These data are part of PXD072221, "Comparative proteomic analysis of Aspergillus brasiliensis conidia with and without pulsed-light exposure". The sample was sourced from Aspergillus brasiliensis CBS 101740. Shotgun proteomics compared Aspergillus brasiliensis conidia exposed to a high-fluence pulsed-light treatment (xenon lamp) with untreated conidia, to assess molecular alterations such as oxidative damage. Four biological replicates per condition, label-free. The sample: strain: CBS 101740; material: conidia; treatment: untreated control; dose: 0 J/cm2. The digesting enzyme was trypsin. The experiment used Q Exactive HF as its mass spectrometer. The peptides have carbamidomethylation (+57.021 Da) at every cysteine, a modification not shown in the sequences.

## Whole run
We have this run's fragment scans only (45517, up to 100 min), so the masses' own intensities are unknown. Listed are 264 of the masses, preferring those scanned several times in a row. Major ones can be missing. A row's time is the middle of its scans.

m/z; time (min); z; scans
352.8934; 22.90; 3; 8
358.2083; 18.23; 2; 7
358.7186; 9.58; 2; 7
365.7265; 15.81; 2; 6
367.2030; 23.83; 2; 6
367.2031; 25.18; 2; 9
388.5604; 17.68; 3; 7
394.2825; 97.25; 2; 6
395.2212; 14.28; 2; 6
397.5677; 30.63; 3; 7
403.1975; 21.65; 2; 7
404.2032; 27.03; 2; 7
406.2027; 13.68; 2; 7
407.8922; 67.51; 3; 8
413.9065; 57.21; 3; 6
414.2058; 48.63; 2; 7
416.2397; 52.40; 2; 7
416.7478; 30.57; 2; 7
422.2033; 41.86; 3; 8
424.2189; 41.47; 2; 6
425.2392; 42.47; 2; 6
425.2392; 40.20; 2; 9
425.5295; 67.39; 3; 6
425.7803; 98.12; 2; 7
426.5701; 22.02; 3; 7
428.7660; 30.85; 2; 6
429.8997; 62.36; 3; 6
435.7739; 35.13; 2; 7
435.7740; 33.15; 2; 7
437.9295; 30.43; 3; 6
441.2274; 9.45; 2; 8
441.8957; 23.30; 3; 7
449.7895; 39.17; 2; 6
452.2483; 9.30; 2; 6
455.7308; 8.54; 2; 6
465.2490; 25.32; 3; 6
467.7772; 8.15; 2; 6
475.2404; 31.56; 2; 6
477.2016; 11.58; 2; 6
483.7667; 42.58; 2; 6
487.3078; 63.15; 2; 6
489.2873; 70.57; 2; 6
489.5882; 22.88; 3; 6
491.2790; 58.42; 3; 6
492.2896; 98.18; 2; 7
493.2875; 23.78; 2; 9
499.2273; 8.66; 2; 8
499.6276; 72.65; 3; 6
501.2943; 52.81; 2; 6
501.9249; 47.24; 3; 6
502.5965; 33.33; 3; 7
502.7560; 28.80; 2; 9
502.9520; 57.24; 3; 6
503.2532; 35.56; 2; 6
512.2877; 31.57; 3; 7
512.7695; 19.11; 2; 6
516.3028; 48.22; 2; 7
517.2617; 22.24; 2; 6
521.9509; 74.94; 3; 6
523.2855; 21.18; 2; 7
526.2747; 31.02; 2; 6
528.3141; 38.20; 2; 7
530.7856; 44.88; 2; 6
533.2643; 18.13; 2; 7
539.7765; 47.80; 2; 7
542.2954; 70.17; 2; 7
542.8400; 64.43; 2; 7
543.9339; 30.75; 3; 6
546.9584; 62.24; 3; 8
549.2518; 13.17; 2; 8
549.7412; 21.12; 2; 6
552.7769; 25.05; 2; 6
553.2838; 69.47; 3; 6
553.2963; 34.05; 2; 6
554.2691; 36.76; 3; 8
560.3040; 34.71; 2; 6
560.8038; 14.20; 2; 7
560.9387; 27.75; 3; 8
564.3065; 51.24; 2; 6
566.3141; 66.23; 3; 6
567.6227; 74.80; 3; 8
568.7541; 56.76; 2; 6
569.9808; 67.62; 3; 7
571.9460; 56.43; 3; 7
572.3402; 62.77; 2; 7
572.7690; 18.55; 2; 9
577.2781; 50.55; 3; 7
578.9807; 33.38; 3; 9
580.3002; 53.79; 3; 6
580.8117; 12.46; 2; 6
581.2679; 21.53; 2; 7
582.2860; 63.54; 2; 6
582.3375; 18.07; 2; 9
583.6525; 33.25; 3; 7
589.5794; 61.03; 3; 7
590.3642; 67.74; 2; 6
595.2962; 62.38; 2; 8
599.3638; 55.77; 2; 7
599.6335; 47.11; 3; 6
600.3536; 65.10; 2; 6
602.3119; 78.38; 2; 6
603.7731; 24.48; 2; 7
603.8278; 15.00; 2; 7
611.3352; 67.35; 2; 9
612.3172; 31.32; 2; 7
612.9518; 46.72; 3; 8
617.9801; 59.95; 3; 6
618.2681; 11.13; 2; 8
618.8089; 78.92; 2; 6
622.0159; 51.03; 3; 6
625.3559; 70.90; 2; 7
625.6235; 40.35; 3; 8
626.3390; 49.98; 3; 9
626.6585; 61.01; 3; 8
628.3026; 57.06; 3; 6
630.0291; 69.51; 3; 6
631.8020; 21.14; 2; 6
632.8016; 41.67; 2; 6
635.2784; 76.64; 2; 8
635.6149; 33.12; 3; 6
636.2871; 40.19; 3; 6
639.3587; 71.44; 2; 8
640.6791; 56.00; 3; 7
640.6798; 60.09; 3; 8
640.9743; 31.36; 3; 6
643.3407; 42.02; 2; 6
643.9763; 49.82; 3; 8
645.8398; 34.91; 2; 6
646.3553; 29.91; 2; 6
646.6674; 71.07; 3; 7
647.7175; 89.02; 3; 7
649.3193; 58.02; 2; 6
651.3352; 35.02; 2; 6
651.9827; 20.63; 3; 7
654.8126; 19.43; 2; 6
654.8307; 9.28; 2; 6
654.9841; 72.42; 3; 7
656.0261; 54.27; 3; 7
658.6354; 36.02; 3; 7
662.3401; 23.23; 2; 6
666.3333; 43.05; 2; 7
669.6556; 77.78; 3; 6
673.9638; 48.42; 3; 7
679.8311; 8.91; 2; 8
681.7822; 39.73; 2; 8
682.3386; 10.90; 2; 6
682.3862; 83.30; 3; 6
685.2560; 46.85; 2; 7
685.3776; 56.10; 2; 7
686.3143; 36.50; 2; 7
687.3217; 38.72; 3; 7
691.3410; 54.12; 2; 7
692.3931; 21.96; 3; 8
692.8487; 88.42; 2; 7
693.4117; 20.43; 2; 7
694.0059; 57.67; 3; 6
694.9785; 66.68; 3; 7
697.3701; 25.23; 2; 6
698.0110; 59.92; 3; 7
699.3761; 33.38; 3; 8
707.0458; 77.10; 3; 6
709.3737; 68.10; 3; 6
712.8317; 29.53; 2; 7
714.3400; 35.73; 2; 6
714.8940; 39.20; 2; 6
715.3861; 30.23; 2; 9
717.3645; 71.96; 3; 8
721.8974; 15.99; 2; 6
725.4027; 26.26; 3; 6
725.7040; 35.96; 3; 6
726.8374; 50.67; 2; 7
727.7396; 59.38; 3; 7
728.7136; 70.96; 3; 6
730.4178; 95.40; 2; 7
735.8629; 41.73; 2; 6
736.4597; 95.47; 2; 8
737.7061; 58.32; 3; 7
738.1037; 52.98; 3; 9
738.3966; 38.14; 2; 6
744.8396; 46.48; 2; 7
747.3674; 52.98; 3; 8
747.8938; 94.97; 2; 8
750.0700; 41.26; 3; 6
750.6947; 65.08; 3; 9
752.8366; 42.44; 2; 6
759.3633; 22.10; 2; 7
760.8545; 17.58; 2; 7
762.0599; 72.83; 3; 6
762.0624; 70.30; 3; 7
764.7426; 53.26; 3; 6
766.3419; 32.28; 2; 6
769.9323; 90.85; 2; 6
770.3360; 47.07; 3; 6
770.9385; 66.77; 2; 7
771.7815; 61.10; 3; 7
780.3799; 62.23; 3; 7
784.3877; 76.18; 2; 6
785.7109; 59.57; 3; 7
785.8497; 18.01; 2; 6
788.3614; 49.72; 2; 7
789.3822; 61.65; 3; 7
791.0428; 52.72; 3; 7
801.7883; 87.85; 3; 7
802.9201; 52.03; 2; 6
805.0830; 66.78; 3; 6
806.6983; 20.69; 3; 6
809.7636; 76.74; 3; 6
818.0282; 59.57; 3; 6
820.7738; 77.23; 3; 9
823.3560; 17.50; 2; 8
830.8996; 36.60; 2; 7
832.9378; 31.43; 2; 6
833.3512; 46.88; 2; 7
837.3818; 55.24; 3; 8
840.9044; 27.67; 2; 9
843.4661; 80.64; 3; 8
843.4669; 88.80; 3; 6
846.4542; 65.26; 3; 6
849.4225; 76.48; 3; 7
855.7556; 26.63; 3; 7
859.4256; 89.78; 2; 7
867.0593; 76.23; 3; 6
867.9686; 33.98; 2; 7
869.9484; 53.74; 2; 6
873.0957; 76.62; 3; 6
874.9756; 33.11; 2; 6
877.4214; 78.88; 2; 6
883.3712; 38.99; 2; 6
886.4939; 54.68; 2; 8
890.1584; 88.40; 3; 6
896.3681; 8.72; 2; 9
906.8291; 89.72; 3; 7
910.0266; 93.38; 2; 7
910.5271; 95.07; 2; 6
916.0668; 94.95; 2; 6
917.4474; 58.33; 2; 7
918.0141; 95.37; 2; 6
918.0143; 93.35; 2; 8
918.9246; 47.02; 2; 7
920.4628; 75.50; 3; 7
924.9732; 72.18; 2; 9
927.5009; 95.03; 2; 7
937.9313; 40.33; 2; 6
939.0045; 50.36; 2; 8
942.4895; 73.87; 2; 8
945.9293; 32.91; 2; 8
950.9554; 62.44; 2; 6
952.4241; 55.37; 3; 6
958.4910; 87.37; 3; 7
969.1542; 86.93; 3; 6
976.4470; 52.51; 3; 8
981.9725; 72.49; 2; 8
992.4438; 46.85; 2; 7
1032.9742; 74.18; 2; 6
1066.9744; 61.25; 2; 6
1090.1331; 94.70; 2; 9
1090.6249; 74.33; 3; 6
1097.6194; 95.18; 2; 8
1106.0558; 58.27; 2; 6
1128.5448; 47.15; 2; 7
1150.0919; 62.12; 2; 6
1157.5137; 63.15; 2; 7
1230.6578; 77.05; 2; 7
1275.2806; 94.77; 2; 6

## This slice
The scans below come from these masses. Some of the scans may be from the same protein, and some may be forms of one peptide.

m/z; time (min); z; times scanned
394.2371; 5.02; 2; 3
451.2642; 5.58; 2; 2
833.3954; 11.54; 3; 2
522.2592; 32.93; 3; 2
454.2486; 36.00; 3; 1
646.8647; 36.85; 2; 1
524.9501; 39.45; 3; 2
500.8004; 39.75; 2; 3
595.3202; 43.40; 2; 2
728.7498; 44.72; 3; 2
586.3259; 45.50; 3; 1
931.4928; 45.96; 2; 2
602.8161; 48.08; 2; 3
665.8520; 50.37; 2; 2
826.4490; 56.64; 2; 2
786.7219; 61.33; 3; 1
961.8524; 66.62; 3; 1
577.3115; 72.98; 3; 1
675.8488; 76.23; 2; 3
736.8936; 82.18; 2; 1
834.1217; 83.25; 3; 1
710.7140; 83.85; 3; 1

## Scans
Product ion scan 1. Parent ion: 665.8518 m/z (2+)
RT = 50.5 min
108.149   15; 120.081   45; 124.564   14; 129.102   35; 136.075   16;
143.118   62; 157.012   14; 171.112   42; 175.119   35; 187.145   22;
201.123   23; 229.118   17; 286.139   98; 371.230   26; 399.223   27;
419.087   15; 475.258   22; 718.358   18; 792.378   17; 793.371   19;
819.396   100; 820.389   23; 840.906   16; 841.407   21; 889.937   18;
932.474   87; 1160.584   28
Peptide call: GIDIITNEVSNR, confident, 99%
Source protein: Uncharacterized protein (ASPBRDRAFT_671211, A0A1L9UPN0)
Peak assignments:
a2 143.118
b2 171.112
y1 175.119
int ID-28 201.123
int ID 229.118
b3 286.139
a4 371.230
b4 399.223
y4 475.258
y6 718.358
y7 819.396
y8 932.474
y10 1160.584

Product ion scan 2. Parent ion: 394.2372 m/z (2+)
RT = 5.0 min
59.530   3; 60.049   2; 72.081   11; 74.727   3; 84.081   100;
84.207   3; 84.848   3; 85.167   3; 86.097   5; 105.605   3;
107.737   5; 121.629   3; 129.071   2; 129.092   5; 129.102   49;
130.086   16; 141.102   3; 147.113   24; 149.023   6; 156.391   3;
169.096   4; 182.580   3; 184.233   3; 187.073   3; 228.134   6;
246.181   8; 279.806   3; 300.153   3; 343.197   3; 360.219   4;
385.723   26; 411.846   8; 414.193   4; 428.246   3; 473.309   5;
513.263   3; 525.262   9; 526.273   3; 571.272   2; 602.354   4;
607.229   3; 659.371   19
Peptide call: KGELNVK, confident, 99%
Source protein: Uncharacterized protein (ASPBRDRAFT_671211, A0A1L9UPN0)
Peak assignments:
Imm-V 72.081
Imm-K-17 84.081
Imm-L/I 86.097
y1-18 129.102
y1-17 130.086
y1 147.113
b2-17 169.096
y2 246.181
int GEL 300.153
y3-17 343.197
y3 360.219
prec-17^2 385.723
b4 428.246
y4 473.309
b5-17 525.262
y5 602.354
y6 659.371

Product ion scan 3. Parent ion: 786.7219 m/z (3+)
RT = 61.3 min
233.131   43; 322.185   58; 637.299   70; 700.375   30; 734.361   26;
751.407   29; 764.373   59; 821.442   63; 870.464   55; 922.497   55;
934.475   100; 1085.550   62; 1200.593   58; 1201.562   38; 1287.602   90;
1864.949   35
Peptide call: RVM(ox)FVDIGHSDYTASIVEFR, probable, 90%
Source protein: Uncharacterized protein (ASPBRDRAFT_671211, A0A1L9UPN0)
Peak assignments:
y2 322.185
b11^2 637.299
b6-64 700.375
b6 764.373
y7 821.442
y8 922.497
b8 934.475
y9 1085.550
y10 1200.593
y11 1287.602

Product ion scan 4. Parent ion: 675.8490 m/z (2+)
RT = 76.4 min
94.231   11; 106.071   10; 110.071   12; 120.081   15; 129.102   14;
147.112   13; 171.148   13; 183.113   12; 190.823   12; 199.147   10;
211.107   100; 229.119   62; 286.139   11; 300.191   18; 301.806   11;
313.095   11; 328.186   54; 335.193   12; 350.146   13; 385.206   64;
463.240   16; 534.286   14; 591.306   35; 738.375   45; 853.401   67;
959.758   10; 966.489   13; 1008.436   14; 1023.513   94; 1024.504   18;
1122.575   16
Peptide call: (ac)-SVVGIDFGAQSTK, confident, 99%
Source protein: Uncharacterized protein (ASPBRDRAFT_671211, A0A1L9UPN0)
Peak assignments:
Imm-F 120.081
y1-18 129.102
y1 147.112
b2-18 211.107
b2 229.119
int GID 286.139
a3 300.191
b3 328.186
y3 335.193
b4 385.206
y5 534.286
y6 591.306
y7 738.375
y8 853.401
y9 966.489
y10 1023.513
y11 1122.575

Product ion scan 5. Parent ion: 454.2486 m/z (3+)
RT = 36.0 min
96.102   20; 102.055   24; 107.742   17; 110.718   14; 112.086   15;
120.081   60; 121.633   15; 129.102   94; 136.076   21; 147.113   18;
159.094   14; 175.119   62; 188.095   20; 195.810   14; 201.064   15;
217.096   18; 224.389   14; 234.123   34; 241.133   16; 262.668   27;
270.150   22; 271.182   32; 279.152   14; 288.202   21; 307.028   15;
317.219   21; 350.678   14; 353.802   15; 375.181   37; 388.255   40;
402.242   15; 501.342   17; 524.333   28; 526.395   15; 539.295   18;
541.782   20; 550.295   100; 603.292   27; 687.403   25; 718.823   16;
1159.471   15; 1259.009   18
Peptide call: RAM(ox)LDAGEIAGLK, confident, 99%
Source protein: Uncharacterized protein (ASPBRDRAFT_671211, A0A1L9UPN0)
Peak assignments:
Imm-E 102.055
Imm-R-17 112.086
y1-18 129.102
y1 147.113
b3^2 188.095
y3 317.219
b3 375.181
y4 388.255
y5 501.342
b5-64 539.295
b5 603.292
y7 687.403

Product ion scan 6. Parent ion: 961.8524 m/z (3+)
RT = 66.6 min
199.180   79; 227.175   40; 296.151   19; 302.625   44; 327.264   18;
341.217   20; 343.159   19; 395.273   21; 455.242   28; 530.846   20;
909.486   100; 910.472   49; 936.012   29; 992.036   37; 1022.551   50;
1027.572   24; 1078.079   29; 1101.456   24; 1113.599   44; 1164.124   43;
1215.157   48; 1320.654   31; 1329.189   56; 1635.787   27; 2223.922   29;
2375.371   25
Peptide call: LINDTTATALGYGITKLDLPGPEEKPR, probable, 90%
Source protein: Uncharacterized protein (ASPBRDRAFT_671211, A0A1L9UPN0)
Peak assignments:
a2 199.180
b2 227.175
b3 341.217
int IND 343.159
y8^2 455.242
y8 909.486
y18^2 992.036
y9 1022.551
y19^2 1027.572
y20^2 1078.079
b22^2 1113.599
y22^2 1164.124
y25-17^2 1320.654
y25^2 1329.189

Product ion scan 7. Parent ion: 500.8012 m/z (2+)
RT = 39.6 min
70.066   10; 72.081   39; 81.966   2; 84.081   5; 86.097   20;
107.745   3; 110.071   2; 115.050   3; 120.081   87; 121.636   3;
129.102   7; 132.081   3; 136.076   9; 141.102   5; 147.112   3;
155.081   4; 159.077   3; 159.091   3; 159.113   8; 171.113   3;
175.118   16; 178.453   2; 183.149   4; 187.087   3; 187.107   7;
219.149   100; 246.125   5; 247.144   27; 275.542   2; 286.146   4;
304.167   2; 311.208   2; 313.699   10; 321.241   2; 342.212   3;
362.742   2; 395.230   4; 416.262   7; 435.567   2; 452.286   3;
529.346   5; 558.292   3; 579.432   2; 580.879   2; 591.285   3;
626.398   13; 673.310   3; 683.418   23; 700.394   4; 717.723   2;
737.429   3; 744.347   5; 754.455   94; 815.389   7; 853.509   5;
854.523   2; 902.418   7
Peptide call: FVAGPIIQR, confident, 99%
Source protein: Uncharacterized protein (ASPBRDRAFT_671211, A0A1L9UPN0)
Peak assignments:
Imm-P 70.066
Imm-V 72.081
Imm-L/I 86.097
Imm-F 120.081
int GP 155.081
int VA 171.113
y1 175.118
a2 219.149
b2 247.144
y2-17 286.146
y5^2 313.699
y6^2 342.212
y3 416.262
int PIIQ 452.286
y4 529.346
y5 626.398
y6 683.418
y7-17 737.429
y7 754.455
Likely also present: VSAADYFTK, charge 2, m/z 501.25; its peaks: y1 147.112, b2 187.107, y3 395.230, y4 558.292, y7 815.389, y8 902.418

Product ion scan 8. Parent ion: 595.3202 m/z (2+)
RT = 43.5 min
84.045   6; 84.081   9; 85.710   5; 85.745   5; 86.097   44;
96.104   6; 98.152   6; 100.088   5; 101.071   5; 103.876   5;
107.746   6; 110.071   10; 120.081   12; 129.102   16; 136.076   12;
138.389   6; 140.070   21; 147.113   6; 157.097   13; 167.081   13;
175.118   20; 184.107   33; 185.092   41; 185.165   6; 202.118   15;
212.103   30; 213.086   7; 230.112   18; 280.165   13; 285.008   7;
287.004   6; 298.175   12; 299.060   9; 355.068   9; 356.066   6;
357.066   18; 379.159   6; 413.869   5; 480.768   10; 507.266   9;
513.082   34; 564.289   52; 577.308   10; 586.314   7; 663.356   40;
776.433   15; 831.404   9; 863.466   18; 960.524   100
Peptide call: QTPSLVGFNAR, confident, 99%
Source protein: Uncharacterized protein (ASPBRDRAFT_671211, A0A1L9UPN0)
Peak assignments:
Imm-Q-17 84.045
Imm-L/I 86.097
a1 101.071
Imm-F 120.081
int VG-28 129.102
int VG 157.097
int PS-18 167.081
y1 175.118
int PS 185.092
a2 202.118
b2-18 212.103
b2-17 213.086
b2 230.112
int PSL-18 280.165
int PSL 298.175
y9^2 480.768
y4 507.266
y5 564.289
prec-18^2 586.314
y6 663.356
y7 776.433
y8 863.466
y9 960.524

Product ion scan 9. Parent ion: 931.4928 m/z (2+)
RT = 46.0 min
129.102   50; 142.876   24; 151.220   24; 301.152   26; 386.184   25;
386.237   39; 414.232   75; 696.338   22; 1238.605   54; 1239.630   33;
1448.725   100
Peptide call: KGDLPISTGTTSIDESLK, possible, 60%
Source protein: Uncharacterized protein (ASPBRDRAFT_671211, A0A1L9UPN0), if the peptide is right
Peak assignments:
y1-18 129.102
b3 301.152
a4 386.237
b4 414.232
y12 1238.605
y14 1448.725

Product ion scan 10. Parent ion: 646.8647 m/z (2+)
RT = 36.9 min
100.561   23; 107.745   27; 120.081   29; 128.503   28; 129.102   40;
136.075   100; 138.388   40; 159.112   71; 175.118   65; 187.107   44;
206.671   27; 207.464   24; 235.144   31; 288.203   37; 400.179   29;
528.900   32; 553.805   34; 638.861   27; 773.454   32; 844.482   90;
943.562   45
Peptide call: SVYVAKLDEIR, confident, 99%
Source protein: Uncharacterized protein (ASPBRDRAFT_671211, A0A1L9UPN0)
Peak assignments:
Imm-Y 136.075
a2 159.112
y1 175.118
b2 187.107
y2 288.203
y9^2 553.805
y6 773.454
y7 844.482
y8 943.562

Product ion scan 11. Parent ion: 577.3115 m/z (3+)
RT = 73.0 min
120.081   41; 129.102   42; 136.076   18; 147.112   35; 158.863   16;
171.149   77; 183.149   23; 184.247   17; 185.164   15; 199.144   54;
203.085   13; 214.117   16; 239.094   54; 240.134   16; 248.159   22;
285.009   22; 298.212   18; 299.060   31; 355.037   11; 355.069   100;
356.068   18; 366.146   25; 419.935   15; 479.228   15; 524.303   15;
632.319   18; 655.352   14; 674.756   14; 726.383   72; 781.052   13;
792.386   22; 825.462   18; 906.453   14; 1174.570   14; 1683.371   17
Peptide call: EKFSATQLVAMYLTK, confident, 99%
Source protein: Uncharacterized protein (ASPBRDRAFT_671211, A0A1L9UPN0)
Peak assignments:
Imm-F 120.081
y1-18 129.102
Imm-Y 136.076
y1 147.112
b2-18 240.134
y2 248.159
int AMY 366.146
int AMYL 479.228
y4 524.303
y5 655.352
y6 726.383
b7 792.386
y7 825.462

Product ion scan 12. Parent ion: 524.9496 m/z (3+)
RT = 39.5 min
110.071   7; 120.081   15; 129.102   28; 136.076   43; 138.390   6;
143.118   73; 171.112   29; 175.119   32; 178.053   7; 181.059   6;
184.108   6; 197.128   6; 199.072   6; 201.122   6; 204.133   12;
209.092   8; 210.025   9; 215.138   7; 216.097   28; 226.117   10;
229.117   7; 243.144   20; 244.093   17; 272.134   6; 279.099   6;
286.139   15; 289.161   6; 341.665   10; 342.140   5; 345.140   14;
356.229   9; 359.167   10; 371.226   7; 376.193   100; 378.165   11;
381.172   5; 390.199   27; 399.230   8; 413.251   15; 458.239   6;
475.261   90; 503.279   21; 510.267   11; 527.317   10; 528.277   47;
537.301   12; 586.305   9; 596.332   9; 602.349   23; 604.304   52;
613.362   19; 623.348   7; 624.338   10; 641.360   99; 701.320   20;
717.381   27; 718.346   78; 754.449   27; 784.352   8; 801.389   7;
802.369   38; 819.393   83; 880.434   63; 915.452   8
Relative to scan 1, the neutral mass is about 242.14 Da heavier. Shared peaks include scan 1's y1, y4, y6 and y7. Shifted by that mass: that scan's b2 to 413.251 (b4 here), b3 to 528.277 (b5 here), b4 to 641.360 (b6 here).
Peptide call: NKGIDIITNEVSNR, confident, 99%
Source protein: Uncharacterized protein (ASPBRDRAFT_671211, A0A1L9UPN0)
Peak assignments:
int GI-28 143.118
int GI 171.112
y1 175.119
int IT-18 197.128
int ID-28 201.122
int IT 215.138
int TN 216.097
b2-17 226.117
int ID 229.117
b2 243.144
int NE 244.093
y2-17 272.134
int GID 286.139
y2 289.161
int TNE 345.140
y3-17 359.167
y3 376.193
b4 413.251
y4-17 458.239
y4 475.261
b5-18 510.267
b5 528.277
y5 604.304
a6 613.362
b6-18 623.348
b6-17 624.338
b6 641.360
y6-17 701.320
y6 718.346
b7 754.449
y7-18 801.389
y7-17 802.369
y7 819.393
y8-17 915.452

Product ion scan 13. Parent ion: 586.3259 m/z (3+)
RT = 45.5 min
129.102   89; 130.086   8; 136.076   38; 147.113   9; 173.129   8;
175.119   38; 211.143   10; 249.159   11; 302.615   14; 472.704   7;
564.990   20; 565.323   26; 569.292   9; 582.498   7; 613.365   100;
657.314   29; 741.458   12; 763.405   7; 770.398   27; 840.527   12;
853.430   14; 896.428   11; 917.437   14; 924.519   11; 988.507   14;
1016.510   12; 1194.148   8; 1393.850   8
Peptide call: REELEIM(ox)VKPLLDR, probable, 90%
Source protein: Uncharacterized protein (ASPBRDRAFT_671211, A0A1L9UPN0)
Peak assignments:
y1 175.119
int PL 211.143
prec-64^3 564.990
prec-64^3 M+1 565.323
y5 613.365
b5 657.314
y6 741.458
b6 770.398
y7 840.527
b7 917.437
a8 988.507
b8 1016.510

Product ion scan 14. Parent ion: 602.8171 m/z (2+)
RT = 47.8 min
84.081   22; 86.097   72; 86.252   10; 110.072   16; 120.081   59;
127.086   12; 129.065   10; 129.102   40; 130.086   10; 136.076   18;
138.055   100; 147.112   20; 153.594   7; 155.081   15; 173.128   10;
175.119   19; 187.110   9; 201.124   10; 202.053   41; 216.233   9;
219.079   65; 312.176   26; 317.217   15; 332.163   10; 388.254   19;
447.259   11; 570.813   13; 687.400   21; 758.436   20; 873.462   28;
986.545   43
Compared with scan 5, the neutral mass is about 156.10 Da lighter. Recurring here: that scan's y1, y3, y4 and y7. Moved by the same mass: scan 5's b3 to 219.079 (b2 here).
Peptide call: AM(ox)LDAGEIAGLK, confident, 99%
Source protein: Uncharacterized protein (ASPBRDRAFT_671211, A0A1L9UPN0)
Peak assignments:
Imm-K-17 84.081
Imm-L/I 86.097
int AG 129.065
y1-18 129.102
y1-17 130.086
y1 147.112
b2-64 155.081
b2 219.079
y3 317.217
b3 332.163
y4 388.254
prec-64^2 570.813
y7 687.400
y8 758.436
y9 873.462
y10 986.545

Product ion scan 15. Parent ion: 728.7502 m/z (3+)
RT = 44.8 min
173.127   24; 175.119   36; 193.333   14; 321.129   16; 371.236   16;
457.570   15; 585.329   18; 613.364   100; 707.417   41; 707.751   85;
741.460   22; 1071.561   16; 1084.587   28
Compared with scan 13, the neutral mass is about 427.27 Da heavier. Recurring here: scan 13's y1, y5 and y6. Shifted by that mass: that scan's b5 to 1084.587 (b9 here).
Peptide call: SIVKREELEIM(ox)VKPLLDR, possible, 60%
Source protein: Uncharacterized protein (ASPBRDRAFT_671211, A0A1L9UPN0), if the peptide is right
Peak assignments:
a2 173.127
y1 175.119
y6^2 371.236
y5 613.364
prec-64^3 707.417
prec-64^3 M+1 707.751
y6 741.460
b9 1084.587

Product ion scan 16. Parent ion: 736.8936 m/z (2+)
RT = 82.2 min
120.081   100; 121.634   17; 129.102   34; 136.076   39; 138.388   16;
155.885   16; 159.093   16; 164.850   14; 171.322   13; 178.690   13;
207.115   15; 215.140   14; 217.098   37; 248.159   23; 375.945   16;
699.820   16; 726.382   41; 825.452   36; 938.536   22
Against scan 11, the neutral mass is about 257.14 Da lighter. Shared peaks include scan 11's y2, y6 and y7.
Peptide call: FSATQLVAMYLTK, probable, 90%
Source protein: Uncharacterized protein (ASPBRDRAFT_671211, A0A1L9UPN0)
Peak assignments:
Imm-F 120.081
y1-18 129.102
Imm-Y 136.076
a2 207.115
int LT 215.140
b2-18 217.098
y2 248.159
y6 726.382
y7 825.452
y8 938.536

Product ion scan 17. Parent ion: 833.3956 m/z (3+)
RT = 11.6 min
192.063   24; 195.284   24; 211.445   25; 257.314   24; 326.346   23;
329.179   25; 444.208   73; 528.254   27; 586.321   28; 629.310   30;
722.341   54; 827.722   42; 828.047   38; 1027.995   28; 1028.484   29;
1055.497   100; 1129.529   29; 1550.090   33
Peptide call: KAEEKPDAEMKDAPAEGEKPAEQ, probable, 90%
Source protein: Uncharacterized protein (ASPBRDRAFT_671211, A0A1L9UPN0)
Peak assignments:
b3 329.179
y4 444.208
y10^2 528.254
b5 586.321
b11^2 629.310
b13^2 722.341
prec-17^3 827.722
b19^2 1027.995
y10 1055.497
b10 1129.529

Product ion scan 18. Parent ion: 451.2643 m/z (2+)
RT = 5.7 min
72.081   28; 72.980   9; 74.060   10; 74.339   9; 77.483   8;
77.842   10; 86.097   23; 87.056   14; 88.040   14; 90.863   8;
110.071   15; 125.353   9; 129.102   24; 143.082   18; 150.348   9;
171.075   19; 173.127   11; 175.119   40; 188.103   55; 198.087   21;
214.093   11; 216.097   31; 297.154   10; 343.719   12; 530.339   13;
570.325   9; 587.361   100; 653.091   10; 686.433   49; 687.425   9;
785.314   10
Peptide call: NTVGNLKR, confident, 98%
Source protein: Uncharacterized protein (ASPBRDRAFT_671211, A0A1L9UPN0)
Peak assignments:
Imm-V 72.081
Imm-T 74.060
Imm-L/I 86.097
a1 87.056
y1 175.119
a2 188.103
b2-18 198.087
b2 216.097
b3-18 297.154
y6^2 343.719
y4 530.339
y5 587.361
y6 686.433

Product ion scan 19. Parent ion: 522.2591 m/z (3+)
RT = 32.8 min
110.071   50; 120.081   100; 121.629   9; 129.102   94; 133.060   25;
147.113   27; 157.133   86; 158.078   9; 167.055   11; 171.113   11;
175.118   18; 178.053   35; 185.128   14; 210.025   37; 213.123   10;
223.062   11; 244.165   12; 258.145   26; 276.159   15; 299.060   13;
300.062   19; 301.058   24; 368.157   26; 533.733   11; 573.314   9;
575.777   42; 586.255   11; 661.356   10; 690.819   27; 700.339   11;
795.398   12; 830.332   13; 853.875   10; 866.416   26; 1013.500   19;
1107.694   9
Peptide call: ALTEHFADEFKEK, confident, 99%
Source protein: Uncharacterized protein (ASPBRDRAFT_671211, A0A1L9UPN0)
Peak assignments:
Imm-H 110.071
Imm-F 120.081
y1-18 129.102
y1 147.113
a2 157.133
b2 185.128
y2-18 258.145
y2 276.159
int TEH 368.157
y9^2 575.777
y11^2 690.819
y6 795.398
y7 866.416
y8 1013.500

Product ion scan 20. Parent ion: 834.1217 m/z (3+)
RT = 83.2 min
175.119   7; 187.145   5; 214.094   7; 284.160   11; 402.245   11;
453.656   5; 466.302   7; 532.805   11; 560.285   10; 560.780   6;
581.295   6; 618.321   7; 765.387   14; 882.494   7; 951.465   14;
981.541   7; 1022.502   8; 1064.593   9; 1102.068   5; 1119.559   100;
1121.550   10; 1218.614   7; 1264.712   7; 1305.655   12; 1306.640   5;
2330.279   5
Peptide call: ELKLPVSDVTISVPAWFTDVQR, probable, 90%
Source protein: Uncharacterized protein (ASPBRDRAFT_671211, A0A1L9UPN0)
Peak assignments:
y1 175.119
int PVS 284.160
y3 402.245
b4-18 466.302
b10-18^2 532.805
y9^2 560.285
y5 618.321
y6 765.387
b8 882.494
y7 951.465
y8 1022.502
b10-18 1064.593
y9 1119.559
y10 1218.614
b12-18 1264.712
y11 1305.655

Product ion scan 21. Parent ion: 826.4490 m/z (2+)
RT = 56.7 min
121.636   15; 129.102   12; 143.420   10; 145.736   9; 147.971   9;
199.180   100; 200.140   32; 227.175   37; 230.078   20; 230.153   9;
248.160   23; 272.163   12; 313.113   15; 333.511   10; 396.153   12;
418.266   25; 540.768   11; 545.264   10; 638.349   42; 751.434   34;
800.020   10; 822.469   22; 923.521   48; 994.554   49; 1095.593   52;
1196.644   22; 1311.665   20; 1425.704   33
Peptide call: LINDTTATALGYGITK, confident, 99%
Source protein: Uncharacterized protein (ASPBRDRAFT_671211, A0A1L9UPN0)
Peak assignments:
y1-18 129.102
a2 199.180
b2 227.175
int ND 230.078
y2-18 230.153
y2 248.160
y4 418.266
y6 638.349
y7 751.434
y8 822.469
y9 923.521
y10 994.554
y11 1095.593
y12 1196.644
y13 1311.665
y14 1425.704

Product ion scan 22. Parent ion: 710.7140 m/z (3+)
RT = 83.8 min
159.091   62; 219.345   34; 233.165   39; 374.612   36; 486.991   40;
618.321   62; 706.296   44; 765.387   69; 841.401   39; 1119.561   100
Compared with scan 20, the neutral mass is about 370.22 Da lighter. Shared peaks include that scan's y5, y6 and y9.
Peptide call: LPVSDVTISVPAWFTDVQR, possible, 60%
Source protein: Uncharacterized protein (ASPBRDRAFT_671211, A0A1L9UPN0), if the peptide is right
Peak assignments:
Imm-W 159.091
y5 618.321
y6 765.387
y9 1119.561

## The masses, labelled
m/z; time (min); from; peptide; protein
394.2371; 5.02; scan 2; KGELNVK; Uncharacterized protein (A0A1L9UPN0)
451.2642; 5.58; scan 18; NTVGNLKR; Uncharacterized protein (A0A1L9UPN0)
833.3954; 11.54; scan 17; KAEEKPDAEMKDAPAEGEKPAEQ; Uncharacterized protein (A0A1L9UPN0)
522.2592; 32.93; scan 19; ALTEHFADEFKEK; Uncharacterized protein (A0A1L9UPN0)
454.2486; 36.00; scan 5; RAM(ox)LDAGEIAGLK; Uncharacterized protein (A0A1L9UPN0)
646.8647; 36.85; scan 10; SVYVAKLDEIR; Uncharacterized protein (A0A1L9UPN0)
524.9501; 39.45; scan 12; NKGIDIITNEVSNR; Uncharacterized protein (A0A1L9UPN0)
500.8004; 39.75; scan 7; FVAGPIIQR; Uncharacterized protein (A0A1L9UPN0)
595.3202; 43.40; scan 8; QTPSLVGFNAR; Uncharacterized protein (A0A1L9UPN0)
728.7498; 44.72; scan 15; SIVKREELEIM(ox)VKPLLDR (uncertain); Uncharacterized protein (A0A1L9UPN0), if the peptide is right
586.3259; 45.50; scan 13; REELEIM(ox)VKPLLDR; Uncharacterized protein (A0A1L9UPN0)
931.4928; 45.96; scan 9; KGDLPISTGTTSIDESLK (uncertain); Uncharacterized protein (A0A1L9UPN0), if the peptide is right
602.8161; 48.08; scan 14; AM(ox)LDAGEIAGLK; Uncharacterized protein (A0A1L9UPN0)
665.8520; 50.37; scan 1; GIDIITNEVSNR; Uncharacterized protein (A0A1L9UPN0)
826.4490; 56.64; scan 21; LINDTTATALGYGITK; Uncharacterized protein (A0A1L9UPN0)
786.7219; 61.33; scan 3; RVM(ox)FVDIGHSDYTASIVEFR; Uncharacterized protein (A0A1L9UPN0)
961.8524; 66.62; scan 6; LINDTTATALGYGITKLDLPGPEEKPR; Uncharacterized protein (A0A1L9UPN0)
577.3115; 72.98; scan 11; EKFSATQLVAMYLTK; Uncharacterized protein (A0A1L9UPN0)
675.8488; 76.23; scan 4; (ac)-SVVGIDFGAQSTK; Uncharacterized protein (A0A1L9UPN0)
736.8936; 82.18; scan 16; FSATQLVAMYLTK; Uncharacterized protein (A0A1L9UPN0)
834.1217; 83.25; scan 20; ELKLPVSDVTISVPAWFTDVQR; Uncharacterized protein (A0A1L9UPN0)
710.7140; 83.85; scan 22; LPVSDVTISVPAWFTDVQR (uncertain); Uncharacterized protein (A0A1L9UPN0), if the peptide is right

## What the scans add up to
- Scans 1, 2, 3, 4, 5, 6, 7, 8, 10, 11, 12, 13, 14, 16, 17, 18, 19, 20 and 21: 19 peptides of Uncharacterized protein (ASPBRDRAFT_671211, A0A1L9UPN0). These scans cover residues 2-14, 20-44, 62-69, 109-123, 131-165, 169-222, 238-250, 301-314, 629-648 and 690-712 of its 712 residues. Scans 9, 15 and 22 may belong here too.